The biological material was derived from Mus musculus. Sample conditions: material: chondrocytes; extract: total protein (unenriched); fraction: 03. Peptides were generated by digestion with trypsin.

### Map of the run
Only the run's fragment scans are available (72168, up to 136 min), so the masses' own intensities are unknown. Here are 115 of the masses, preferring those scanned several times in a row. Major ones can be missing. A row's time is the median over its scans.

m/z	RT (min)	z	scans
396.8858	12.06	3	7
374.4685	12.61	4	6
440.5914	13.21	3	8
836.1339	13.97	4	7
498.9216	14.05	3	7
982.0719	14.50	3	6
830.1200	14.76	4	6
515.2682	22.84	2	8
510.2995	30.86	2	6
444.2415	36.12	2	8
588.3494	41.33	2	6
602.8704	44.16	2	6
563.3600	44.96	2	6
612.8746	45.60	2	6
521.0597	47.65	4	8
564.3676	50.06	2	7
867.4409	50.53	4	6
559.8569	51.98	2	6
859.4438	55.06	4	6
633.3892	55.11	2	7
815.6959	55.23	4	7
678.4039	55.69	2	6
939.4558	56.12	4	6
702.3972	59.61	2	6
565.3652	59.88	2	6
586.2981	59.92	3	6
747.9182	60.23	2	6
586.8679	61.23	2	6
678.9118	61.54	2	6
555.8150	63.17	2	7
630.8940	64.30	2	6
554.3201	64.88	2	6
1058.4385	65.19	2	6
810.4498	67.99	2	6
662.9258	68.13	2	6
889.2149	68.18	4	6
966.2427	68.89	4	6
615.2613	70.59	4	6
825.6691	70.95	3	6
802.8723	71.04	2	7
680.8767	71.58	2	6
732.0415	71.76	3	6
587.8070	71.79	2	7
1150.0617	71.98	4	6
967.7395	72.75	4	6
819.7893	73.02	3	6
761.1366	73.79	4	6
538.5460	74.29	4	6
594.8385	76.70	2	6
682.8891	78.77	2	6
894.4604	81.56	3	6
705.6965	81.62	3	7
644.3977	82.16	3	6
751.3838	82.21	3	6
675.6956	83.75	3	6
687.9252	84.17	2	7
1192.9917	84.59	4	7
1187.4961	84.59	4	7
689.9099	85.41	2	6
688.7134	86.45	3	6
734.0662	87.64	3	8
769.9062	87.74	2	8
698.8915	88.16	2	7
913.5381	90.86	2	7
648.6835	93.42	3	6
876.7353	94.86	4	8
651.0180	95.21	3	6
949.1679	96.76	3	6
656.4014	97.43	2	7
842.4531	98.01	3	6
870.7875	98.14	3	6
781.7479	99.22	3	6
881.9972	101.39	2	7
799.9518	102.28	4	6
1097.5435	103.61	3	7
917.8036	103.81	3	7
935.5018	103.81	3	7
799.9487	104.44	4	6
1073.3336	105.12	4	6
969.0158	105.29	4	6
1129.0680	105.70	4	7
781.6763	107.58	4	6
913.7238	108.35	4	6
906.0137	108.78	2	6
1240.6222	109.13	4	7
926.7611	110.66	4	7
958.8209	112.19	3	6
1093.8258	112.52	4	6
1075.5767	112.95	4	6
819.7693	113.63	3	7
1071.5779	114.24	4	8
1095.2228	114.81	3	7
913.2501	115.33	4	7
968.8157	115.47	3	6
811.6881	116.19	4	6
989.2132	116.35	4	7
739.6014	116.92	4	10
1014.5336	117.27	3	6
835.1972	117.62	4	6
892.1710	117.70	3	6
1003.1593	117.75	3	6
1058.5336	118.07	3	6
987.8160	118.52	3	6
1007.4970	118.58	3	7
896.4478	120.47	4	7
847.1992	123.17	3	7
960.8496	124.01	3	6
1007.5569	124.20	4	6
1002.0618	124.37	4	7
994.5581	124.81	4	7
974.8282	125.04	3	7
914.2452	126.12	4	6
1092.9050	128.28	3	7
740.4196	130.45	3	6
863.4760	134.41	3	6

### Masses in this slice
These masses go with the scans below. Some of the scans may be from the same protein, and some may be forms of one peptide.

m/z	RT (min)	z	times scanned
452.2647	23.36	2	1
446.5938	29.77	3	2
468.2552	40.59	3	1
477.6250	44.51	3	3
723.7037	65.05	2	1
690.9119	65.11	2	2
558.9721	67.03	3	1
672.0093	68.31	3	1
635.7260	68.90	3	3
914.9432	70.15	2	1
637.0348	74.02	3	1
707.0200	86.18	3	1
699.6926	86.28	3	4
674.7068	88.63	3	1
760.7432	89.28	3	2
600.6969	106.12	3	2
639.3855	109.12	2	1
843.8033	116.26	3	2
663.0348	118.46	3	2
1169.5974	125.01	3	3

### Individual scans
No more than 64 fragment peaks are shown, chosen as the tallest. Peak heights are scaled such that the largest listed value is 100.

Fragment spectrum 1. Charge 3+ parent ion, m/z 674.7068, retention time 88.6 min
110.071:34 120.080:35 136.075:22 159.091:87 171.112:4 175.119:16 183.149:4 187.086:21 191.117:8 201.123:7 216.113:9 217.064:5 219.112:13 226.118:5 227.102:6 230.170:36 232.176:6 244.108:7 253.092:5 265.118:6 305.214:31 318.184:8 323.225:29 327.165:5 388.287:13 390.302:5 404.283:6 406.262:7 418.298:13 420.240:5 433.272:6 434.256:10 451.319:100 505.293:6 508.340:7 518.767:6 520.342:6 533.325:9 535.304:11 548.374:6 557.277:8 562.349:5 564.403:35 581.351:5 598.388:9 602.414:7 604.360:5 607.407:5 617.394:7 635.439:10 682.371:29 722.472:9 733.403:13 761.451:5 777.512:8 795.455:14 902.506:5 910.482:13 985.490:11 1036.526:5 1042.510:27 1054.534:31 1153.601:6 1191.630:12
Best match: (+304.21)-ETFIDSGVM(+15.99)SAIK(+304.21)
How sure: very high, 99%
Fragment annotation:
110.071 34 none
120.080 35 imm(F)
136.075 22 none
159.091 87 none
171.112 4 none
175.119 16 none
183.149 4 none
187.086 21 none
191.117 8 none
201.123 7 none
216.113 9 none
217.064 5 none
219.112 13 none
226.118 5 none
227.102 6 none
230.170 36 none
232.176 6 none
244.108 7 none
253.092 5 none
265.118 6 none
305.214 31 intact tag
318.184 8 none
323.225 29 none
327.165 5 none
388.287 13 none
390.302 5 none
404.283 6 none
406.262 7 a1
418.298 13 none
420.240 5 none
433.272 6 none
434.256 10 b1
451.319 100 y1
505.293 6 none
508.340 7 none
518.767 6 none
520.342 6 none
533.325 9 none
535.304 11 b2
548.374 6 none
557.277 8 none
562.349 5 none
564.403 35 y2
581.351 5 none
598.388 9 none
602.414 7 none
604.360 5 none
607.407 5 none
617.394 7 none
635.439 10 y3
682.371 29 b3
722.472 9 y4
733.403 13 none
761.451 5 none
777.512 8 none
795.455 14 b4
902.506 5 none
910.482 13 b5
985.490 11 none
1036.526 5 b7-H2O
1042.510 27 none
1054.534 31 b7
1153.601 6 b8
1191.630 12 none

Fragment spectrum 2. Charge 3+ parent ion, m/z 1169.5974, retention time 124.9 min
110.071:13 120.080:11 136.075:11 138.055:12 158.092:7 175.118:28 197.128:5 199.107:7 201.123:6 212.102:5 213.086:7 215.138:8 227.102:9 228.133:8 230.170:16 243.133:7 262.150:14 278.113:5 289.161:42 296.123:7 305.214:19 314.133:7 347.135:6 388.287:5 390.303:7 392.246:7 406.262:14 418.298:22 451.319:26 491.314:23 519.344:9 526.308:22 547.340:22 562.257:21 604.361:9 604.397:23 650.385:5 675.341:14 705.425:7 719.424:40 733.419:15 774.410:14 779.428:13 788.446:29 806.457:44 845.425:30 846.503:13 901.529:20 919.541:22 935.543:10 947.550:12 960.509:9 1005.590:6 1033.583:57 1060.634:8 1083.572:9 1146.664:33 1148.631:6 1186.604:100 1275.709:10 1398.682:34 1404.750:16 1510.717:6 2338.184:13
Best match: (+304.21)-SVLDSLNLEEIYNSVQPDPESVVLGTDGGR
How sure: very high, 99%
Fragment annotation:
110.071 13 none
120.080 11 none
136.075 11 imm(Y)
138.055 12 none
158.092 7 y1-NH3
175.118 28 y1
197.128 5 none
199.107 7 int PE-CO
201.123 6 int SL
212.102 5 none
213.086 7 int PD
215.138 8 int LE-CO
227.102 9 int PE
228.133 8 int LN
230.170 16 none
243.133 7 int LE
262.150 14 none
278.113 5 int YN
289.161 42 y3
296.123 7 int PES-H2O
305.214 19 intact tag
314.133 7 int PES
347.135 6 none
388.287 5 none
390.303 7 none
392.246 7 b1
406.262 14 none
418.298 22 none
451.319 26 none
491.314 23 b2
519.344 9 none
526.308 22 none
547.340 22 none
562.257 21 y6
604.361 9 none
604.397 23 b3
650.385 5 none
675.341 14 y7
705.425 7 none
719.424 40 b4
733.419 15 none
774.410 14 y8
779.428 13 none
788.446 29 b5-H2O
806.457 44 b5
845.425 30 none
846.503 13 none
901.529 20 b6-H2O
919.541 22 b6
935.543 10 none
947.550 12 none
960.509 9 y10
1005.590 6 a7
1033.583 57 b7
1060.634 8 none
1083.572 9 none
1146.664 33 b8
1148.631 6 none
1186.604 100 y12
1275.709 10 b9
1398.682 34 y14
1404.750 16 b10
1510.717 6 none
2338.184 13 none

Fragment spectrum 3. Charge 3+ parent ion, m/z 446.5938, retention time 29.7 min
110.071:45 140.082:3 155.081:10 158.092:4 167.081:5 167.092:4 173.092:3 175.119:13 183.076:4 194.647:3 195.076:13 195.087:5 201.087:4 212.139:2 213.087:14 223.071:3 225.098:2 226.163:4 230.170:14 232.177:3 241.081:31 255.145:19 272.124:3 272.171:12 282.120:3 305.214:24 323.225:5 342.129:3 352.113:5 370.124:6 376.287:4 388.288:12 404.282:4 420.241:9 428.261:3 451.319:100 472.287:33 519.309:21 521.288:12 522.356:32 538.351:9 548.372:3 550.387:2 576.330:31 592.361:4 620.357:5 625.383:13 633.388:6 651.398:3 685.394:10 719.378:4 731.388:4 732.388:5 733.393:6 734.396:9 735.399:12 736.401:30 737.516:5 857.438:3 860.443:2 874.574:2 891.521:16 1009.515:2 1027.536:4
Best match: (+304.21)-VDGHSSK(+304.21)
How sure: high, 95%
Fragment annotation:
110.071 45 imm(H)
140.082 3 none
155.081 10 none
158.092 4 none
167.081 5 none
167.092 4 none
173.092 3 none
175.119 13 none
183.076 4 none
194.647 3 none
195.076 13 none
195.087 5 none
201.087 4 none
212.139 2 none
213.087 14 none
223.071 3 none
225.098 2 none
226.163 4 y1++
230.170 14 none
232.177 3 none
241.081 31 none
255.145 19 none
272.124 3 none
272.171 12 none
282.120 3 int GHS
305.214 24 intact tag
323.225 5 none
342.129 3 none
352.113 5 none
370.124 6 none
376.287 4 a1
388.288 12 none
404.282 4 b1
420.241 9 none
428.261 3 none
451.319 100 y1
472.287 33 none
519.309 21 b2
521.288 12 none
522.356 32 none
538.351 9 y2
548.372 3 none
550.387 2 none
576.330 31 b3
592.361 4 none
620.357 5 none
625.383 13 y3
633.388 6 none
651.398 3 none
685.394 10 none
719.378 4 none
731.388 4 none
732.388 5 none
733.393 6 none
734.396 9 none
735.399 12 none
736.401 30 none
737.516 5 none
857.438 3 none
860.443 2 none
874.574 2 none
891.521 16 none
1009.515 2 none
1027.536 4 none

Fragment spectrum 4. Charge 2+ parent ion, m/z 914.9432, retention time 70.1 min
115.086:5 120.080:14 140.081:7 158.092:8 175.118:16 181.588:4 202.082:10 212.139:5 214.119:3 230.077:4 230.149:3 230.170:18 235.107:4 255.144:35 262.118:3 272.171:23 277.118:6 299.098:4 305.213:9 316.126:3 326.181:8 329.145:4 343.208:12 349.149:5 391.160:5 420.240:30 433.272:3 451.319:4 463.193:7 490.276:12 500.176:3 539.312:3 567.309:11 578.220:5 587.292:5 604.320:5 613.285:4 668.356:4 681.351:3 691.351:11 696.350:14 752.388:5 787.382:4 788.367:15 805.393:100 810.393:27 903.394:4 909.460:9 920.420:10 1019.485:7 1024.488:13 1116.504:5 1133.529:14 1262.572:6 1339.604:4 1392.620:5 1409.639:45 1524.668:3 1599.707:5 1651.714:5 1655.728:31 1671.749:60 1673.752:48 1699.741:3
Best match: (+304.21)-DFENVDNSNFAPR
How sure: very high, 99%
Fragment annotation:
115.086 5 none
120.080 14 imm(F)
140.081 7 none
158.092 8 y1-NH3
175.118 16 y1
181.588 4 none
202.082 10 int NS
212.139 5 none
214.119 3 int NV
230.077 4 int DN
230.149 3 none
230.170 18 none
235.107 4 none
255.144 35 y2-NH3
262.118 3 int NF
272.171 23 y2
277.118 6 int FE
299.098 4 none
305.213 9 intact tag
316.126 3 int NSN
326.181 8 y3-NH3
329.145 4 int NVD
343.208 12 y3
349.149 5 int SNF
391.160 5 int FEN
420.240 30 b1
433.272 3 none
451.319 4 none
463.193 7 int NSNF
490.276 12 y4
500.176 3 none
539.312 3 a2
567.309 11 b2
578.220 5 none
587.292 5 y5-NH3
604.320 5 y5
613.285 4 none
668.356 4 a3
681.351 3 none
691.351 11 y6
696.350 14 b3
752.388 5 none
787.382 4 y7-H2O
788.367 15 y7-NH3
805.393 100 y7
810.393 27 b4
903.394 4 y8-NH3
909.460 9 b5
920.420 10 y8
1019.485 7 y9
1024.488 13 b6
1116.504 5 y10-NH3
1133.529 14 y10
1262.572 6 y11
1339.604 4 b9
1392.620 5 y12-NH3
1409.639 45 y12
1524.668 3 none
1599.707 5 none
1651.714 5 none
1655.728 31 none
1671.749 60 none
1673.752 48 none
1699.741 3 none

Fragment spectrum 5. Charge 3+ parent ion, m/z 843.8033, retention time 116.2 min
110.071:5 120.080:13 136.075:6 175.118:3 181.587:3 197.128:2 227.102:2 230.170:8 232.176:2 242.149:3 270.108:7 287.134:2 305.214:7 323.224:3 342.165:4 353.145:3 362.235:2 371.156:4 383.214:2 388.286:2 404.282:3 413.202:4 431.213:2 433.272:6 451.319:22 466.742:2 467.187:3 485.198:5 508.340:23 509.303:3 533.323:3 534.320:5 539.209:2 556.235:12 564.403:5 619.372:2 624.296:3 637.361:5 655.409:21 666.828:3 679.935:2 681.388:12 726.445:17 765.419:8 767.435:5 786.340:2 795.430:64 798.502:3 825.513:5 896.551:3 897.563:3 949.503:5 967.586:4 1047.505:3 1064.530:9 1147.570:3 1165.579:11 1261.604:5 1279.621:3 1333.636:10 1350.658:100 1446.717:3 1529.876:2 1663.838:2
Best match: (+304.21)-QTFNPGDTNALVAAVAFGK(+304.21)
How sure: very high, 99%
Fragment annotation:
110.071 5 none
120.080 13 imm(F)
136.075 6 none
175.118 3 none
181.587 3 none
197.128 2 none
227.102 2 none
230.170 8 none
232.176 2 none
242.149 3 int VAA
270.108 7 int PGD
287.134 2 int TNA
305.214 7 intact tag
323.224 3 none
342.165 4 none
353.145 3 none
362.235 2 none
371.156 4 int PGDT
383.214 2 none
388.286 2 none
404.282 3 none
413.202 4 none
431.213 2 none
433.272 6 b1
451.319 22 y1
466.742 2 none
467.187 3 none
485.198 5 int PGDTN
508.340 23 y2
509.303 3 none
533.323 3 none
534.320 5 b2
539.209 2 none
556.235 12 int PGDTNA
564.403 5 none
619.372 2 none
624.296 3 none
637.361 5 none
655.409 21 y3
666.828 3 none
679.935 2 none
681.388 12 b3
726.445 17 y4
765.419 8 none
767.435 5 a4
786.340 2 none
795.430 64 b4
798.502 3 none
825.513 5 y5
896.551 3 y6
897.563 3 none
949.503 5 b6
967.586 4 y7
1047.505 3 b7-NH3
1064.530 9 b7
1147.570 3 b8-H2O
1165.579 11 b8
1261.604 5 b9-H2O
1279.621 3 b9
1333.636 10 b10-NH3
1350.658 100 b10
1446.717 3 b11-NH3
1529.876 2 none
1663.838 2 none

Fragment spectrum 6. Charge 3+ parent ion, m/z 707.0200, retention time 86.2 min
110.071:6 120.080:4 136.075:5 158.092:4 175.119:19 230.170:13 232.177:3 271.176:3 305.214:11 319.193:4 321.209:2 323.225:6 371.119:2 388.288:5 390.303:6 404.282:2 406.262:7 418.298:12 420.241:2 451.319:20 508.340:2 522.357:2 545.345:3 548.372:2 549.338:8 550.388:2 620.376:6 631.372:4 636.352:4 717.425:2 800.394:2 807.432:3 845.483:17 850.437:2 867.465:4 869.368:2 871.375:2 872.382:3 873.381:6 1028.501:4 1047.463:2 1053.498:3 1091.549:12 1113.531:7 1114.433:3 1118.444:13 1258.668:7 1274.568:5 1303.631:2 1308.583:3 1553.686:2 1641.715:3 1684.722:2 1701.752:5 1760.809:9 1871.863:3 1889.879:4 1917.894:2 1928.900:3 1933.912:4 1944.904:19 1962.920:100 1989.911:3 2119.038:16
Best match: (+304.21)-IMASSPDMDQATVSALR + a sodium ion in place of a proton (+21.982 Da) (site open)
How sure: high, 90%
Fragment annotation:
110.071 6 none
120.080 4 none
136.075 5 none
158.092 4 y1-NH3
175.119 19 y1
230.170 13 none
232.177 3 none
271.176 3 y2-NH3
305.214 11 intact tag
319.193 4 none
321.209 2 none
323.225 6 none
371.119 2 none
388.288 5 none
390.303 6 a1
404.282 2 none
406.262 7 none
418.298 12 b1
420.241 2 none
451.319 20 none
508.340 2 none
522.357 2 none
545.345 3 y5
548.372 2 none
549.338 8 b2
550.388 2 none
620.376 6 b3
631.372 4 none
636.352 4 none
717.425 2 y7
800.394 2 none
807.432 3 none
845.483 17 y8
850.437 2 none
867.465 4 none
869.368 2 none
871.375 2 none
872.382 3 none
873.381 6 none
1028.501 4 b7
1047.463 2 none
1053.498 3 none
1091.549 12 y10
1113.531 7 none
1114.433 3 none
1118.444 13 none
1258.668 7 none
1274.568 5 b9
1303.631 2 none
1308.583 3 y12-NH3
1553.686 2 y15-NH3
1641.715 3 none
1684.722 2 y16-NH3
1701.752 5 y16
1760.809 9 b14
1871.863 3 none
1889.879 4 none
1917.894 2 none
1928.900 3 none
1933.912 4 none
1944.904 19 none
1962.920 100 none
1989.911 3 none
2119.038 16 parent

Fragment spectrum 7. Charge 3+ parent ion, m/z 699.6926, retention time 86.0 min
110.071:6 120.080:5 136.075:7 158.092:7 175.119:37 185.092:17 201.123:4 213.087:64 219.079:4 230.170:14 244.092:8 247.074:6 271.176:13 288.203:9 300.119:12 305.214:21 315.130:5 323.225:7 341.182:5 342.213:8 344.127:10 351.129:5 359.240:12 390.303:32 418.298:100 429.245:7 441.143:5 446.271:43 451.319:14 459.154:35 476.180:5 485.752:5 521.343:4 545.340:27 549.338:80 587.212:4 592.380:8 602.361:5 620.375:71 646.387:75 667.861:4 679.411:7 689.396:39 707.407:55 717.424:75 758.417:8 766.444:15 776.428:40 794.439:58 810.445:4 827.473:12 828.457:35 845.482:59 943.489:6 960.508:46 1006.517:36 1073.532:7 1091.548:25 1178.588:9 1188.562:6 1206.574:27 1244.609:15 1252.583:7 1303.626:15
Against scan 6, the neutral mass is about 21.98 Da lighter. The peaks in common include scan 6's b1, b2, b3, y1, y5, y7, y8 and y10. Shifted by that mass: scan 6's b7 to 1006.517, b9 to 1252.583.
Best match: (+304.21)-IMASSPDMDQATVSALR
How sure: very high, 99%
Fragment annotation:
110.071 6 none
120.080 5 none
136.075 7 none
158.092 7 y1-NH3
175.119 37 y1
185.092 17 int SP
201.123 4 int TV
213.087 64 int PD
219.079 4 int DM-CO
230.170 14 none
244.092 8 int DQ
247.074 6 int DM
271.176 13 y2-NH3
288.203 9 y2
300.119 12 int SPD
305.214 21 intact tag
315.130 5 int DQA
323.225 7 none
341.182 5 none
342.213 8 y3-NH3
344.127 10 int PDM
351.129 5 none
359.240 12 y3
390.303 32 a1
418.298 100 b1
429.245 7 y4-NH3
441.143 5 none
446.271 43 y4
451.319 14 none
459.154 35 int PDMD
476.180 5 none
485.752 5 none
521.343 4 a2
545.340 27 y5
549.338 80 b2
587.212 4 int PDMDQ
592.380 8 a3
602.361 5 b3-H2O
620.375 71 b3
646.387 75 y6
667.861 4 none
679.411 7 a4
689.396 39 b4-H2O
707.407 55 b4
717.424 75 y7
758.417 8 none
766.444 15 a5
776.428 40 b5-H2O
794.439 58 b5
810.445 4 none
827.473 12 y8-H2O
828.457 35 y8-NH3
845.482 59 y8
943.489 6 y9-NH3
960.508 46 y9
1006.517 36 b7
1073.532 7 y10-H2O
1091.548 25 y10
1178.588 9 none
1188.562 6 y11-H2O
1206.574 27 y11
1244.609 15 none
1252.583 7 b9
1303.626 15 y12

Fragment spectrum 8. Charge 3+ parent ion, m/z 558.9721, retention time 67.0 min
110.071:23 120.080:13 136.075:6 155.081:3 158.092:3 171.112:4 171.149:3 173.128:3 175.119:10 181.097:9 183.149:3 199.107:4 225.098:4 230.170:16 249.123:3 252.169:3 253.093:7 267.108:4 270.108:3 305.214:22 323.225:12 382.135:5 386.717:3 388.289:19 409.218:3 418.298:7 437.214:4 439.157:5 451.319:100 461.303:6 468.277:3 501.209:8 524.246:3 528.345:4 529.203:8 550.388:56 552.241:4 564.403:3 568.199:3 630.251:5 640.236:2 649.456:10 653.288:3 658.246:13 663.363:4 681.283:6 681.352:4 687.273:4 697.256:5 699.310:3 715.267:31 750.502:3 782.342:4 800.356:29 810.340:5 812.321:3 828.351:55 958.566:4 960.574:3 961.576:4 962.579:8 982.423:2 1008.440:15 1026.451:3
Best match: FEDHEGLPTVVK(+304.21)
How sure: very high, 99%
Fragment annotation:
110.071 23 imm(H)
120.080 13 imm(F)
136.075 6 none
155.081 3 none
158.092 3 none
171.112 4 int GL
171.149 3 none
173.128 3 none
175.119 10 none
181.097 9 int PT-H2O
183.149 3 none
199.107 4 int PT
225.098 4 int DH-CO
230.170 16 none
249.123 3 a2
252.169 3 none
253.093 7 int DH
267.108 4 int HE
270.108 3 none
305.214 22 intact tag
323.225 12 none
382.135 5 int EDH
386.717 3 none
388.289 19 none
409.218 3 none
418.298 7 none
437.214 4 int HEGL
439.157 5 int DHEG
451.319 100 y1
461.303 6 none
468.277 3 none
501.209 8 a4
524.246 3 none
528.345 4 none
529.203 8 b4
550.388 56 y2
552.241 4 none
564.403 3 none
568.199 3 none
630.251 5 a5
640.236 2 b5-H2O
649.456 10 y3
653.288 3 none
658.246 13 b5
663.363 4 none
681.283 6 none
681.352 4 none
687.273 4 a6
697.256 5 b6-H2O
699.310 3 none
715.267 31 b6
750.502 3 y4
782.342 4 none
800.356 29 a7
810.340 5 b7-H2O
812.321 3 none
828.351 55 b7
958.566 4 none
960.574 3 none
961.576 4 none
962.579 8 none
982.423 2 none
1008.440 15 b9-H2O
1026.451 3 b9

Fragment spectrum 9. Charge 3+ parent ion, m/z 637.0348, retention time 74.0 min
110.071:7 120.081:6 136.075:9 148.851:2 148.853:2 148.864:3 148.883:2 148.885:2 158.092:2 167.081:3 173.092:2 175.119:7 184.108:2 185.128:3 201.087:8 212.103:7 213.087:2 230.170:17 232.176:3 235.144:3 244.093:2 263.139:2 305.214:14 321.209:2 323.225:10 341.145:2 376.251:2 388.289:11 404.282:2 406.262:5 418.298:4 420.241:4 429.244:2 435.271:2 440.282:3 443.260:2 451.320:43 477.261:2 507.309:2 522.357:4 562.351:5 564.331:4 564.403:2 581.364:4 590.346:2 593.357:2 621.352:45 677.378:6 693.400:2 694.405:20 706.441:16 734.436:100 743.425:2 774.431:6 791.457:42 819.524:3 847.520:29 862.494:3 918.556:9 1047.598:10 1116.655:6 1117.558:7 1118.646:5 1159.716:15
Best match: (+304.21)-TTGGLLAEAPNEK(+304.21)
How sure: very high, 99%
Fragment annotation:
110.071 7 none
120.081 6 none
136.075 9 none
148.851 2 none
148.853 2 none
148.864 3 none
148.883 2 none
148.885 2 none
158.092 2 none
167.081 3 none
173.092 2 int AE-CO
175.119 7 none
184.108 2 int PN-CO
185.128 3 int LA
201.087 8 int AE
212.103 7 int PN
213.087 2 none
230.170 17 none
232.176 3 none
235.144 3 none
244.093 2 int NE
263.139 2 none
305.214 14 intact tag
321.209 2 none
323.225 10 none
341.145 2 int PNE
376.251 2 none
388.289 11 none
404.282 2 none
406.262 5 b1
418.298 4 none
420.241 4 none
429.244 2 none
435.271 2 none
440.282 3 none
443.260 2 none
451.320 43 y1
477.261 2 none
507.309 2 b2
522.357 4 none
562.351 5 y2-H2O
564.331 4 b3
564.403 2 none
581.364 4 none
590.346 2 none
593.357 2 a4
621.352 45 b4
677.378 6 y3-NH3
693.400 2 none
694.405 20 y3
706.441 16 a5
734.436 100 b5
743.425 2 none
774.431 6 y4-NH3
791.457 42 y4
819.524 3 a6
847.520 29 b6
862.494 3 y5
918.556 9 b7
1047.598 10 b8
1116.655 6 none
1117.558 7 none
1118.646 5 b9
1159.716 15 none

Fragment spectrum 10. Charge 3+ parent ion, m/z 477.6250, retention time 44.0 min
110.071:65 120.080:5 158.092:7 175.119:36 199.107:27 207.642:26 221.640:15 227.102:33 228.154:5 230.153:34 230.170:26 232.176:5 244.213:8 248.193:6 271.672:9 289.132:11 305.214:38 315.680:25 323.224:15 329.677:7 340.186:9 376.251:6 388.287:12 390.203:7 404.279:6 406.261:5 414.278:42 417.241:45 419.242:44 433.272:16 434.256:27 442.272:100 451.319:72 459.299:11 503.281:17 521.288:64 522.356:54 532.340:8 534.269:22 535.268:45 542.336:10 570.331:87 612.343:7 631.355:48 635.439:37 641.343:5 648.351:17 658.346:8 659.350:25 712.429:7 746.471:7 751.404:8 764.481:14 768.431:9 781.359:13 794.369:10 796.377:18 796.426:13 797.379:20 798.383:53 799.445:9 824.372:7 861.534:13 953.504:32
Best match: (+304.21)-HQPELAK(+304.21)
How sure: very high, 99%
Fragment annotation:
110.071 65 imm(H)
120.080 5 none
158.092 7 none
175.119 36 none
199.107 27 none
207.642 26 none
221.640 15 b1++
227.102 33 none
228.154 5 none
230.153 34 none
230.170 26 none
232.176 5 none
244.213 8 none
248.193 6 none
271.672 9 none
289.132 11 none
305.214 38 intact tag
315.680 25 none
323.224 15 none
329.677 7 none
340.186 9 int PEL
376.251 6 none
388.287 12 none
390.203 7 b4-NH3++
404.279 6 none
406.261 5 none
414.278 42 a1
417.241 45 none
419.242 44 none
433.272 16 none
434.256 27 none
442.272 100 b1
451.319 72 y1
459.299 11 none
503.281 17 none
521.288 64 none
522.356 54 y2
532.340 8 none
534.269 22 none
535.268 45 none
542.336 10 a2
570.331 87 b2
612.343 7 none
631.355 48 none
635.439 37 y3
641.343 5 none
648.351 17 none
658.346 8 none
659.350 25 none
712.429 7 none
746.471 7 y4-H2O
751.404 8 none
764.481 14 y4
768.431 9 a4
781.359 13 none
794.369 10 none
796.377 18 none
796.426 13 b4
797.379 20 none
798.383 53 none
799.445 9 none
824.372 7 none
861.534 13 y5
953.504 32 none

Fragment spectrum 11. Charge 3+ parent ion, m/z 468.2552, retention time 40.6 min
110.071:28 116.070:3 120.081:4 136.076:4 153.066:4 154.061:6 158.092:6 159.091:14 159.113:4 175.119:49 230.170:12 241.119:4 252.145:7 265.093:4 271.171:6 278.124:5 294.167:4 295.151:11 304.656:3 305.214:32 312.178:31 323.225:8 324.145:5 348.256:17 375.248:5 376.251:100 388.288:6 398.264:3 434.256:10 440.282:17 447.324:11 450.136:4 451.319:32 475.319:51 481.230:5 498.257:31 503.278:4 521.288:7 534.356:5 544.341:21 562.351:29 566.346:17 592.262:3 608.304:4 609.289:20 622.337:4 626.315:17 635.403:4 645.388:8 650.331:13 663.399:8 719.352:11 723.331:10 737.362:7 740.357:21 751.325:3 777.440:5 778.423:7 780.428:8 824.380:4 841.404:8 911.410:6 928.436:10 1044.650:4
Best match: (+304.21)-AVSTNQWHR
How sure: very high, 99%
Fragment annotation:
110.071 28 imm(H)
116.070 3 none
120.081 4 none
136.076 4 none
153.066 4 none
154.061 6 none
158.092 6 y1-NH3
159.091 14 imm(W)
159.113 4 none
175.119 49 y1
230.170 12 none
241.119 4 y3-NH3++
252.145 7 none
265.093 4 none
271.171 6 none
278.124 5 none
294.167 4 y2-H2O
295.151 11 y2-NH3
304.656 3 none
305.214 32 intact tag
312.178 31 y2
323.225 8 none
324.145 5 int WH
348.256 17 a1
375.248 5 none
376.251 100 b1
388.288 6 none
398.264 3 none
434.256 10 none
440.282 17 none
447.324 11 a2
450.136 4 none
451.319 32 none
475.319 51 b2
481.230 5 y3-NH3
498.257 31 y3
503.278 4 none
521.288 7 none
534.356 5 a3
544.341 21 b3-H2O
562.351 29 b3
566.346 17 none
592.262 3 none
608.304 4 y4-H2O
609.289 20 y4-NH3
622.337 4 none
626.315 17 y4
635.403 4 a4
645.388 8 b4-H2O
650.331 13 none
663.399 8 b4
719.352 11 none
723.331 10 y5-NH3
737.362 7 none
740.357 21 y5
751.325 3 none
777.440 5 b5
778.423 7 none
780.428 8 none
824.380 4 y6-NH3
841.404 8 y6
911.410 6 y7-NH3
928.436 10 y7
1044.650 4 none

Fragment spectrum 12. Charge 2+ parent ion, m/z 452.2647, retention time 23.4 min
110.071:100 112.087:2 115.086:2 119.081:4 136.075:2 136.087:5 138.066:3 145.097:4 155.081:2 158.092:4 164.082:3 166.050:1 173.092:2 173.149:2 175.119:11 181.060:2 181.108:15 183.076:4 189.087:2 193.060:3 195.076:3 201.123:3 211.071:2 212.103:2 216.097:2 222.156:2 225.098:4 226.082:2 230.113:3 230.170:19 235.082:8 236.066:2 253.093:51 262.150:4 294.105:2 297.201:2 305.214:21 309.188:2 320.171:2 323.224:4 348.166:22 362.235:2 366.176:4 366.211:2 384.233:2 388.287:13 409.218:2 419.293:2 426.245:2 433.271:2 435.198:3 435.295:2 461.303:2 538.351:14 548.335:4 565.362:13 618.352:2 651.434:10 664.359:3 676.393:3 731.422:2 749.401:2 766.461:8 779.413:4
Best match: no peptide assigned

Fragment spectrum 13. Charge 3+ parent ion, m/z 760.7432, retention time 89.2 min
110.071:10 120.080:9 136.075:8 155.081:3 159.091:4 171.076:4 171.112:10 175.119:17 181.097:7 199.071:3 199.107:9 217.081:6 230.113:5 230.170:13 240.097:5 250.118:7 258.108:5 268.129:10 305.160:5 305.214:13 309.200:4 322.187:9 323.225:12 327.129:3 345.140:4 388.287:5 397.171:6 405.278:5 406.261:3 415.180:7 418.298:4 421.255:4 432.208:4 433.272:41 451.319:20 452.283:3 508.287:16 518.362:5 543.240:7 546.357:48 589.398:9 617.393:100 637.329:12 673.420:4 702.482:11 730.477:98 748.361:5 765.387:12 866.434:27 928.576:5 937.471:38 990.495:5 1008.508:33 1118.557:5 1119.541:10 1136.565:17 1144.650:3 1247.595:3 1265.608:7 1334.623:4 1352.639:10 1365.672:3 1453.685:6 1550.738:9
Best match: (+304.21)-QLALPTSEQAATQESVFR
How sure: very high, 99%
Fragment annotation:
110.071 10 none
120.080 9 imm(F)
136.075 8 none
155.081 3 none
159.091 4 none
171.076 4 none
171.112 10 int PT-CO
175.119 17 y1
181.097 7 int PT-H2O
199.071 3 int SE-H2O
199.107 9 int PT
217.081 6 int SE
230.113 5 int TQ
230.170 13 none
240.097 5 int EQ-H2O
250.118 7 none
258.108 5 int EQ
268.129 10 none
305.160 5 y2-NH3
305.214 13 intact tag
309.200 4 none
322.187 9 y2
323.225 12 none
327.129 3 int SEQ-H2O
345.140 4 int SEQ
388.287 5 none
397.171 6 none
405.278 5 a1
406.261 3 none
415.180 7 int PTSE
418.298 4 none
421.255 4 y3
432.208 4 none
433.272 41 b1
451.319 20 none
452.283 3 none
508.287 16 y4
518.362 5 a2
543.240 7 int PTSEQ
546.357 48 b2
589.398 9 a3
617.393 100 b3
637.329 12 y5
673.420 4 none
702.482 11 a4
730.477 98 b4
748.361 5 y6-NH3
765.387 12 y6
866.434 27 y7
928.576 5 b6
937.471 38 y8
990.495 5 y9-H2O
1008.508 33 y9
1118.557 5 y10-H2O
1119.541 10 y10-NH3
1136.565 17 y10
1144.650 3 b8
1247.595 3 y11-H2O
1265.608 7 y11
1334.623 4 y12-H2O
1352.639 10 y12
1365.672 3 none
1453.685 6 y13
1550.738 9 y14

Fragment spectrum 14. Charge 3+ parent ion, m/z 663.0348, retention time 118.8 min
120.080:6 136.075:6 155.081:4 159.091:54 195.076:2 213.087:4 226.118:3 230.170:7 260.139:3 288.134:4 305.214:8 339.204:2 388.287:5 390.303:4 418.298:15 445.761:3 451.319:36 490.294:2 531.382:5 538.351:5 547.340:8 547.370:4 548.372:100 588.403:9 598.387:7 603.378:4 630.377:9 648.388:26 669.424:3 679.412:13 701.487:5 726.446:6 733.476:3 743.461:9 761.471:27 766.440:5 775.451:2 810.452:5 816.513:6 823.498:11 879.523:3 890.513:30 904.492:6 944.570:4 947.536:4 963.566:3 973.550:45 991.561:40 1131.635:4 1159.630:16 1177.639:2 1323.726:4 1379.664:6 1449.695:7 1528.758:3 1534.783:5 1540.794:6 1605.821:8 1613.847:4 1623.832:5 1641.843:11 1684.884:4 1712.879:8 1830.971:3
Best match: (+304.21)-LETLETWMMPK(+304.21)
How sure: very high, 99%
Fragment annotation:
120.080 6 none
136.075 6 none
155.081 4 none
159.091 54 imm(W)
195.076 2 none
213.087 4 none
226.118 3 none
230.170 7 none
260.139 3 int TW-CO
288.134 4 int TW
305.214 8 intact tag
339.204 2 none
388.287 5 none
390.303 4 a1
418.298 15 b1
445.761 3 none
451.319 36 y1
490.294 2 none
531.382 5 none
538.351 5 none
547.340 8 b2
547.370 4 none
548.372 100 y2
588.403 9 none
598.387 7 none
603.378 4 none
630.377 9 b3-H2O
648.388 26 b3
669.424 3 none
679.412 13 y3
701.487 5 none
726.446 6 none
733.476 3 a4
743.461 9 b4-H2O
761.471 27 b4
766.440 5 none
775.451 2 none
810.452 5 y4
816.513 6 none
823.498 11 none
879.523 3 none
890.513 30 b5
904.492 6 none
944.570 4 none
947.536 4 none
963.566 3 a6
973.550 45 b6-H2O
991.561 40 b6
1131.635 4 none
1159.630 16 b7-H2O
1177.639 2 b7
1323.726 4 none
1379.664 6 none
1449.695 7 none
1528.758 3 none
1534.783 5 none
1540.794 6 none
1605.821 8 none
1613.847 4 none
1623.832 5 none
1641.843 11 none
1684.884 4 none
1712.879 8 none
1830.971 3 none

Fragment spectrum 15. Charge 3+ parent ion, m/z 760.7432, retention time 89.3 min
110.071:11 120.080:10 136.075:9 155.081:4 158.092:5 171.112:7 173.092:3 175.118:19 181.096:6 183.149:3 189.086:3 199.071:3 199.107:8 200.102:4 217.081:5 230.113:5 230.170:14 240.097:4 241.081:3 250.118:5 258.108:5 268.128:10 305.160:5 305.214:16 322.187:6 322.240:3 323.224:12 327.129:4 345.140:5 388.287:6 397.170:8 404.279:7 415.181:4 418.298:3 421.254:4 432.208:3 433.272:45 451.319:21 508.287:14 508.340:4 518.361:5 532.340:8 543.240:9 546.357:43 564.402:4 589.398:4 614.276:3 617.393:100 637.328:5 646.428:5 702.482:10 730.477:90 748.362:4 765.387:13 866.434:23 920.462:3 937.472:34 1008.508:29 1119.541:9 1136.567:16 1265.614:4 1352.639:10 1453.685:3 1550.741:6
The same precursor as scan 13 and at about the same time. Recurring here: that scan's y7, y8, y9, y10, y11, y12, y13 and y14.
Best match: (+304.21)-QLALPTSEQAATQESVFR
How sure: very high, 99%
Fragment annotation:
110.071 11 none
120.080 10 imm(F)
136.075 9 none
155.081 4 int AT-H2O
158.092 5 y1-NH3
171.112 7 int PT-CO
173.092 3 int AT
175.118 19 y1
181.096 6 int PT-H2O
183.149 3 none
189.086 3 int TS
199.071 3 int SE-H2O
199.107 8 int PT
200.102 4 int QA
217.081 5 int SE
230.113 5 int TQ
230.170 14 none
240.097 4 int EQ-H2O
241.081 3 none
250.118 5 none
258.108 5 int EQ
268.128 10 none
305.160 5 y2-NH3
305.214 16 intact tag
322.187 6 y2
322.240 3 none
323.224 12 none
327.129 4 int SEQ-H2O
345.140 5 int SEQ
388.287 6 none
397.170 8 none
404.279 7 none
415.181 4 int PTSE
418.298 3 none
421.254 4 y3
432.208 3 none
433.272 45 b1
451.319 21 none
508.287 14 y4
508.340 4 none
518.361 5 a2
532.340 8 none
543.240 9 int PTSEQ
546.357 43 b2
564.402 4 none
589.398 4 a3
614.276 3 int PTSEQA
617.393 100 b3
637.328 5 y5
646.428 5 none
702.482 10 a4
730.477 90 b4
748.362 4 y6-NH3
765.387 13 y6
866.434 23 y7
920.462 3 none
937.472 34 y8
1008.508 29 y9
1119.541 9 y10-NH3
1136.567 16 y10
1265.614 4 y11
1352.639 10 y12
1453.685 3 y13
1550.741 6 y14

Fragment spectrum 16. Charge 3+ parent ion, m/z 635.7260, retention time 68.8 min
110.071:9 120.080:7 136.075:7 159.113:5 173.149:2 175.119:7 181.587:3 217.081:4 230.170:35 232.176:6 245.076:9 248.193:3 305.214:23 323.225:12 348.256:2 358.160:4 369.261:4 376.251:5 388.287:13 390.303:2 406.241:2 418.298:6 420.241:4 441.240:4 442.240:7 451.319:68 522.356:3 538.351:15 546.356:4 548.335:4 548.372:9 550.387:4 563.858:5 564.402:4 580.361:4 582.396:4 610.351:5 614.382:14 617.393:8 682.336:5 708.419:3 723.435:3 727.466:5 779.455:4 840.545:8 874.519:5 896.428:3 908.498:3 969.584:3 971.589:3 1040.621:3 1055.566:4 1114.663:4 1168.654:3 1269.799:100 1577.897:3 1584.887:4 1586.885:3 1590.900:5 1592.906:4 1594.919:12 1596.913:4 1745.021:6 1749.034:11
Best match: (+304.21)-K(+304.21)LFEAQEK(+304.21)
How sure: very high, 99%
Fragment annotation:
110.071 9 none
120.080 7 imm(F)
136.075 7 none
159.113 5 none
173.149 2 none
175.119 7 none
181.587 3 none
217.081 4 none
230.170 35 none
232.176 6 none
245.076 9 none
248.193 3 none
305.214 23 intact tag
323.225 12 none
348.256 2 none
358.160 4 none
369.261 4 b1++
376.251 5 none
388.287 13 none
390.303 2 none
406.241 2 none
418.298 6 none
420.241 4 none
441.240 4 none
442.240 7 none
451.319 68 y1
522.356 3 none
538.351 15 none
546.356 4 none
548.335 4 none
548.372 9 none
550.387 4 none
563.858 5 b4++
564.402 4 none
580.361 4 y2
582.396 4 none
610.351 5 none
614.382 14 none
617.393 8 none
682.336 5 none
708.419 3 y3
723.435 3 none
727.466 5 none
779.455 4 y4
840.545 8 none
874.519 5 none
896.428 3 none
908.498 3 y5
969.584 3 none
971.589 3 none
1040.621 3 none
1055.566 4 y6
1114.663 4 none
1168.654 3 y7
1269.799 100 none
1577.897 3 none
1584.887 4 none
1586.885 3 none
1590.900 5 none
1592.906 4 none
1594.919 12 none
1596.913 4 none
1745.021 6 none
1749.034 11 none

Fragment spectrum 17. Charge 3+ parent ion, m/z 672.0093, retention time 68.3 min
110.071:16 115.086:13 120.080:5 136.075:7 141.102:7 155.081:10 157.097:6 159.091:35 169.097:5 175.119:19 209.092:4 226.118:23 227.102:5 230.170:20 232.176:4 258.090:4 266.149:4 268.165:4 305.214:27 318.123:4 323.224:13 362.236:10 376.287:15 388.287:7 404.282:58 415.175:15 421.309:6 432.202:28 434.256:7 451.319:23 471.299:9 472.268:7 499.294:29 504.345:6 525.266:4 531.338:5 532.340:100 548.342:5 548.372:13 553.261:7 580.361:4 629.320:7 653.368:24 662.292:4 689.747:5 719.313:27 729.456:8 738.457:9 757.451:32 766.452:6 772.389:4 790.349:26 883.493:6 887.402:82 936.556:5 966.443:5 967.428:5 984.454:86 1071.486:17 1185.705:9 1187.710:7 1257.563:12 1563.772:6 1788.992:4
Best match: (+304.21)-VQPQWSPPAGTEPC(+57.02)R
How sure: very high, 99%
Fragment annotation:
110.071 16 none
115.086 13 none
120.080 5 none
136.075 7 none
141.102 7 int PA-CO
155.081 10 none
157.097 6 none
159.091 35 imm(W)
169.097 5 int PA
175.119 19 y1
209.092 4 int EP-H2O
226.118 23 int QP
227.102 5 int EP
230.170 20 none
232.176 4 none
258.090 4 int PC(+57.02)
266.149 4 int PPA
268.165 4 none
305.214 27 intact tag
318.123 4 y2-NH3
323.224 13 none
362.236 10 none
376.287 15 a1
388.287 7 none
404.282 58 b1
415.175 15 y3-NH3
421.309 6 none
432.202 28 y3
434.256 7 none
451.319 23 none
471.299 9 none
472.268 7 none
499.294 29 none
504.345 6 a2
525.266 4 none
531.338 5 none
532.340 100 b2
548.342 5 none
548.372 13 none
553.261 7 int PPAGTE
580.361 4 none
629.320 7 none
653.368 24 none
662.292 4 y5
689.747 5 none
719.313 27 y6
729.456 8 a4
738.457 9 none
757.451 32 b4
766.452 6 none
772.389 4 none
790.349 26 y7
883.493 6 none
887.402 82 y8
936.556 5 none
966.443 5 y9-H2O
967.428 5 y9-NH3
984.454 86 y9
1071.486 17 y10
1185.705 9 none
1187.710 7 none
1257.563 12 y11
1563.772 6 none
1788.992 4 none

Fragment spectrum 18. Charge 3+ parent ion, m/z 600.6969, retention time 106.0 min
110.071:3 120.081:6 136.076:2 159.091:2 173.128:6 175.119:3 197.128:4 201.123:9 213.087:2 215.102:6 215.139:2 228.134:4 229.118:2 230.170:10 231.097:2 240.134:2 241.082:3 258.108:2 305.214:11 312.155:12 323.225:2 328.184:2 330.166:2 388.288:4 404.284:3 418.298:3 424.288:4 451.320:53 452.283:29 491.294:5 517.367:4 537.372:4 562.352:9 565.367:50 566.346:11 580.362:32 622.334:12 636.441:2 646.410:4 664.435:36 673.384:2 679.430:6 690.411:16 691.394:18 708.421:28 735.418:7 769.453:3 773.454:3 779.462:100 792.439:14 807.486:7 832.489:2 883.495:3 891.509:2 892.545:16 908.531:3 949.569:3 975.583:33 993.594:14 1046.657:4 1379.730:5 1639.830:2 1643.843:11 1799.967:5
Best match: (+304.21)-FIVDLTVQEK(+304.21)
How sure: very high, 99%
Fragment annotation:
110.071 3 none
120.081 6 imm(F)
136.076 2 none
159.091 2 none
173.128 6 int TV-CO
175.119 3 none
197.128 4 int LT-H2O
201.123 9 int TV
213.087 2 none
215.102 6 int VD
215.139 2 int LT
228.134 4 int VQ
229.118 2 int DL
230.170 10 none
231.097 2 none
240.134 2 none
241.082 3 none
258.108 2 int QE
305.214 11 intact tag
312.155 12 int DLT-H2O
323.225 2 none
328.184 2 int IVD
330.166 2 int DLT
388.288 4 none
404.284 3 none
418.298 3 none
424.288 4 a1
451.320 53 y1
452.283 29 b1
491.294 5 none
517.367 4 none
537.372 4 a2
562.352 9 y2-H2O
565.367 50 b2
566.346 11 none
580.362 32 y2
622.334 12 none
636.441 2 a3
646.410 4 none
664.435 36 b3
673.384 2 none
679.430 6 none
690.411 16 y3-H2O
691.394 18 y3-NH3
708.421 28 y3
735.418 7 none
769.453 3 none
773.454 3 none
779.462 100 b4
792.439 14 none
807.486 7 y4
832.489 2 none
883.495 3 none
891.509 2 y5-NH3
892.545 16 b5
908.531 3 y5
949.569 3 none
975.583 33 b6-H2O
993.594 14 b6
1046.657 4 none
1379.730 5 none
1639.830 2 none
1643.843 11 none
1799.967 5 none

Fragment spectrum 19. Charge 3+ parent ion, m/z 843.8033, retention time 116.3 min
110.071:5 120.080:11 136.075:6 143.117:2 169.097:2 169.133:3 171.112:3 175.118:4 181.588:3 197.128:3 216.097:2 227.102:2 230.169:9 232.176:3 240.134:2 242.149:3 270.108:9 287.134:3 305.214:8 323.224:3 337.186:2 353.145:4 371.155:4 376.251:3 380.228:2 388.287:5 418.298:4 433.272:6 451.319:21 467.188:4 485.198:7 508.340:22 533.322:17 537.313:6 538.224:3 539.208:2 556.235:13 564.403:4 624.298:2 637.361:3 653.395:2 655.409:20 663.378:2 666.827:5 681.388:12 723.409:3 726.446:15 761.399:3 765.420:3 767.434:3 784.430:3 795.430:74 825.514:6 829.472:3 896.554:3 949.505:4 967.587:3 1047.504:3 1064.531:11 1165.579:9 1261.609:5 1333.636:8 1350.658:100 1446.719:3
The same precursor as scan 5 and at about the same time. The peaks in common include scan 5's b10, y1, y2, y3, y4, y5, y6 and y7.
Best match: (+304.21)-QTFNPGDTNALVAAVAFGK(+304.21)
How sure: very high, 99%
Fragment annotation:
110.071 5 none
120.080 11 imm(F)
136.075 6 none
143.117 2 int VA-CO
169.097 2 none
169.133 3 none
171.112 3 int VA
175.118 4 none
181.588 3 none
197.128 3 none
216.097 2 int TN
227.102 2 none
230.169 9 none
232.176 3 none
240.134 2 none
242.149 3 int VAA
270.108 9 int PGD
287.134 3 int TNA
305.214 8 intact tag
323.224 3 none
337.186 2 none
353.145 4 none
371.155 4 int PGDT
376.251 3 none
380.228 2 none
388.287 5 none
418.298 4 none
433.272 6 b1
451.319 21 y1
467.188 4 none
485.198 7 int PGDTN
508.340 22 y2
533.322 17 none
537.313 6 none
538.224 3 none
539.208 2 none
556.235 13 int PGDTNA
564.403 4 none
624.298 2 none
637.361 3 none
653.395 2 a3
655.409 20 y3
663.378 2 b3-H2O
666.827 5 none
681.388 12 b3
723.409 3 none
726.446 15 y4
761.399 3 none
765.420 3 none
767.434 3 a4
784.430 3 none
795.430 74 b4
825.514 6 y5
829.472 3 none
896.554 3 y6
949.505 4 b6
967.587 3 y7
1047.504 3 b7-NH3
1064.531 11 b7
1165.579 9 b8
1261.609 5 b9-H2O
1333.636 8 b10-NH3
1350.658 100 b10
1446.719 3 b11-NH3

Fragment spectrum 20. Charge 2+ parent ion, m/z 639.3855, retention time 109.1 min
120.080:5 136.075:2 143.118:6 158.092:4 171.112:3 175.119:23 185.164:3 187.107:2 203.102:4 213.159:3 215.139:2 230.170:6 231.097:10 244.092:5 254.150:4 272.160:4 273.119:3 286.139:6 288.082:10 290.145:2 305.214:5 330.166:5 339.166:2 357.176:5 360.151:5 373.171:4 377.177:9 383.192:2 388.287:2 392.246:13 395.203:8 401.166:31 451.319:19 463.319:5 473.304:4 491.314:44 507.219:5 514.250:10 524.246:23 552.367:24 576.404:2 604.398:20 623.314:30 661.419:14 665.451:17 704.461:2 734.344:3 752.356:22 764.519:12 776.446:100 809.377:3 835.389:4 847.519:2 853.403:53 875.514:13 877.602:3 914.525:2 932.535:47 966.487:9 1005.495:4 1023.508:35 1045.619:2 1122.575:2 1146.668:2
Best match: no reliable match

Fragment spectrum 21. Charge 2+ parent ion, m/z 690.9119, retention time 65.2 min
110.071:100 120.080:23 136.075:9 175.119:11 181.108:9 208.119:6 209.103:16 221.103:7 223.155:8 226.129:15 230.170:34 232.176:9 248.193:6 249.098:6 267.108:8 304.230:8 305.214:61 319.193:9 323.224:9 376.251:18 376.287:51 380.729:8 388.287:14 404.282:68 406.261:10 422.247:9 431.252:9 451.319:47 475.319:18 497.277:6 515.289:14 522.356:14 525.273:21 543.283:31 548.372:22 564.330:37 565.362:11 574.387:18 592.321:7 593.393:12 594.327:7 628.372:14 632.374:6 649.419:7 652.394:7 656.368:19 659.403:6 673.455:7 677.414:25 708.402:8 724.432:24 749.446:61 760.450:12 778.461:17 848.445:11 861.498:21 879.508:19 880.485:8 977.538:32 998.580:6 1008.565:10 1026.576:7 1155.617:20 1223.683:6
Best match: (+304.21)-VPMPSNK(+304.21)
How sure: very high, 99%
Fragment annotation:
110.071 100 none
120.080 23 none
136.075 9 none
175.119 11 none
181.108 9 none
208.119 6 none
209.103 16 none
221.103 7 none
223.155 8 none
226.129 15 none
230.170 34 none
232.176 9 none
248.193 6 none
249.098 6 none
267.108 8 none
304.230 8 none
305.214 61 intact tag
319.193 9 none
323.224 9 none
376.251 18 none
376.287 51 a1
380.729 8 none
388.287 14 none
404.282 68 b1
406.261 10 none
422.247 9 none
431.252 9 none
451.319 47 y1
475.319 18 none
497.277 6 none
515.289 14 none
522.356 14 none
525.273 21 none
543.283 31 none
548.372 22 none
564.330 37 none
565.362 11 y2
574.387 18 none
592.321 7 none
593.393 12 none
594.327 7 none
628.372 14 none
632.374 6 b3
649.419 7 none
652.394 7 y3
656.368 19 none
659.403 6 none
673.455 7 none
677.414 25 none
708.402 8 none
724.432 24 none
749.446 61 y4
760.450 12 none
778.461 17 none
848.445 11 none
861.498 21 none
879.508 19 none
880.485 8 y5
977.538 32 y6
998.580 6 none
1008.565 10 none
1026.576 7 none
1155.617 20 none
1223.683 6 none

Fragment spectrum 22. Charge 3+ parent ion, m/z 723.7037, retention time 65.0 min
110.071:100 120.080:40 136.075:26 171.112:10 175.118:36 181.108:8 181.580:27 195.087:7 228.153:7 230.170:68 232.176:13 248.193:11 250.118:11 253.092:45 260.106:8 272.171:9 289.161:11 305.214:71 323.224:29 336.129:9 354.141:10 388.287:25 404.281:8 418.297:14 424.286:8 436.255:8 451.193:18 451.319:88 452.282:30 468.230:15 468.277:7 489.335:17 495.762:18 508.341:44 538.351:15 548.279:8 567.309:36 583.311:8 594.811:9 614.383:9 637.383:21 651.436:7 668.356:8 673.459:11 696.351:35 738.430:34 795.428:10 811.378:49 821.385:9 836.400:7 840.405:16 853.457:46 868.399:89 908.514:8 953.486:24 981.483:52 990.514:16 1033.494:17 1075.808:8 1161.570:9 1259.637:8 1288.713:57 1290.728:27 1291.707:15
Best match: (+304.21)-FDEN(+0.98)GLPTHDTEGK(+304.21)
How sure: very high, 99%
Fragment annotation:
110.071 100 imm(H)
120.080 40 imm(F)
136.075 26 none
171.112 10 int GL
175.118 36 none
181.108 8 none
181.580 27 none
195.087 7 none
228.153 7 none
230.170 68 none
232.176 13 none
248.193 11 none
250.118 11 none
253.092 45 int HD
260.106 8 none
272.171 9 none
289.161 11 none
305.214 71 intact tag
323.224 29 none
336.129 9 int THD-H2O
354.141 10 int THD
388.287 25 none
404.281 8 none
418.297 14 none
424.286 8 a1
436.255 8 none
451.193 18 int PTHD
451.319 88 y1
452.282 30 b1
468.230 15 none
468.277 7 none
489.335 17 none
495.762 18 y6++
508.341 44 y2
538.351 15 none
548.279 8 none
567.309 36 b2
583.311 8 none
594.811 9 y8++
614.383 9 none
637.383 21 y3
651.436 7 none
668.356 8 a3
673.459 11 none
696.351 35 b3
738.430 34 y4
795.428 10 none
811.378 49 b4
821.385 9 none
836.400 7 none
840.405 16 a5
853.457 46 y5
868.399 89 b5
908.514 8 none
953.486 24 a6
981.483 52 b6
990.514 16 y6
1033.494 17 none
1075.808 8 none
1161.570 9 b8-H2O
1259.637 8 none
1288.713 57 none
1290.728 27 none
1291.707 15 none

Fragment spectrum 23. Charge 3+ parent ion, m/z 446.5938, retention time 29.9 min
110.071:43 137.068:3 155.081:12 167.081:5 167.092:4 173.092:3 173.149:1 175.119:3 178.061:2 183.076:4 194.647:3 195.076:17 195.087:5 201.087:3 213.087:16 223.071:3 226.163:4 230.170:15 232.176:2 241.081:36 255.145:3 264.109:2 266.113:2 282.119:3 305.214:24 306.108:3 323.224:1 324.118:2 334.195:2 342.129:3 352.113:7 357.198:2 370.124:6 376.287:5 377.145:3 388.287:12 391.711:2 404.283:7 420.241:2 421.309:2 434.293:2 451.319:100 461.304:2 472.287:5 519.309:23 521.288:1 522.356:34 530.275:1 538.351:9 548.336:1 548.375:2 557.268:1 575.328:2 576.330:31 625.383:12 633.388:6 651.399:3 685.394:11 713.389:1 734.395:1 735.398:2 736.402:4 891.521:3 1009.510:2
The same precursor as scan 3 and at about the same time. Recurring here: scan 3's b1, b2, b3, y1, y1++, y2 and y3.
Best match: (+304.21)-VDGHSSK(+304.21)
How sure: very high, 99%
Fragment annotation:
110.071 43 imm(H)
137.068 3 none
155.081 12 none
167.081 5 none
167.092 4 int GH-CO
173.092 3 none
173.149 1 none
175.119 3 none
178.061 2 none
183.076 4 none
194.647 3 none
195.076 17 none
195.087 5 int GH
201.087 3 none
213.087 16 none
223.071 3 none
226.163 4 y1++
230.170 15 none
232.176 2 none
241.081 36 none
255.145 3 none
264.109 2 int GHS-H2O
266.113 2 none
282.119 3 int GHS
305.214 24 intact tag
306.108 3 none
323.224 1 none
324.118 2 none
334.195 2 none
342.129 3 none
352.113 7 none
357.198 2 b4++
370.124 6 none
376.287 5 a1
377.145 3 none
388.287 12 none
391.711 2 b5-H2O++
404.283 7 b1
420.241 2 none
421.309 2 none
434.293 2 y1-NH3
451.319 100 y1
461.304 2 none
472.287 5 none
519.309 23 b2
521.288 1 none
522.356 34 none
530.275 1 none
538.351 9 y2
548.336 1 a3
548.375 2 none
557.268 1 none
575.328 2 none
576.330 31 b3
625.383 12 y3
633.388 6 none
651.399 3 none
685.394 11 a4
713.389 1 b4
734.395 1 none
735.398 2 none
736.402 4 none
891.521 3 none
1009.510 2 none

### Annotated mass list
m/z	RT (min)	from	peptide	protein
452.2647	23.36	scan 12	not assigned	-
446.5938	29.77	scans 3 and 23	(+304.21)-VDGHSSK(+304.21)	Eef1e1
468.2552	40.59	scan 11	(+304.21)-AVSTNQWHR	Sec23ip
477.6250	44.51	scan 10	(+304.21)-HQPELAK(+304.21)	Xylt1
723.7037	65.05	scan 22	(+304.21)-FDEN(+0.98)GLPTHDTEGK(+304.21)	Cars1
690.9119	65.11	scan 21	(+304.21)-VPMPSNK(+304.21)	Iws1
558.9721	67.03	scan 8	FEDHEGLPTVVK(+304.21)	Cars1
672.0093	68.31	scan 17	(+304.21)-VQPQWSPPAGTEPC(+57.02)R	Cars1
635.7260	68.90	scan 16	(+304.21)-K(+304.21)LFEAQEK(+304.21)	Cars1
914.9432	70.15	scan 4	(+304.21)-DFENVDNSNFAPR	Xylt1
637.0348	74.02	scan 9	(+304.21)-TTGGLLAEAPNEK(+304.21)	Nop53
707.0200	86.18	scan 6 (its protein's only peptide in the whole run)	(+304.21)-IMASSPDMDQATVSALR, carrying a sodium ion in place of a proton (+21.982 Da) at an undetermined site	Pycr1 (rests on one peptide)
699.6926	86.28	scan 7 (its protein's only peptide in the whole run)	(+304.21)-IMASSPDMDQATVSALR	Pycr1 (rests on one peptide)
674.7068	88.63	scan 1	(+304.21)-ETFIDSGVM(+15.99)SAIK(+304.21)	Iws1
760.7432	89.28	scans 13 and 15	(+304.21)-QLALPTSEQAATQESVFR	Nop53
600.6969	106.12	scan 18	(+304.21)-FIVDLTVQEK(+304.21)	Eef1e1
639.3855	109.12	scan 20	not assigned	-
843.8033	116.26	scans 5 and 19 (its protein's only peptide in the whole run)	(+304.21)-QTFNPGDTNALVAAVAFGK(+304.21)	Med8 (rests on one peptide)
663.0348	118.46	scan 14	(+304.21)-LETLETWMMPK(+304.21)	Xylt1
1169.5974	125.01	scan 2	(+304.21)-SVLDSLNLEEIYNSVQPDPESVVLGTDGGR	Sec23ip

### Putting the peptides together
- Scans 1 and 21: 2 peptides of Protein IWS1 homolog (Iws1, Q8C1D8). These scans cover residues 552-564 and 701-707 of its 766 residues.
- Scans 2 and 11: 2 peptides of SEC23-interacting protein (Sec23ip, Q6NZC7). These scans cover residues 285-314 and 369-377 of its 998 residues.
- Scans 3, 18 and 23: 2 peptides of Eukaryotic translation elongation factor 1 epsilon-1 (Eef1e1, Q9D1M4). These scans cover residues 82-88 and 127-136 of its 174 residues.
- Scans 4, 10 and 14: 3 peptides of Xylosyltransferase 1 (Xylt1, Q811B1). These scans cover residues 152-164, 170-176 and 706-716 of its 953 residues.
- Scans 8, 16, 17 and 22: 4 peptides of Cysteine--tRNA ligase, cytoplasmic (Cars1, Q9ER72). These scans cover residues 97-111, 712-723, 784-797 and 809-816 of its 831 residues.
- Scans 9, 13 and 15: 2 peptides of Ribosome biogenesis protein NOP53 (Nop53, Q8BK35). These scans cover residues 73-85 and 278-295 of its 484 residues.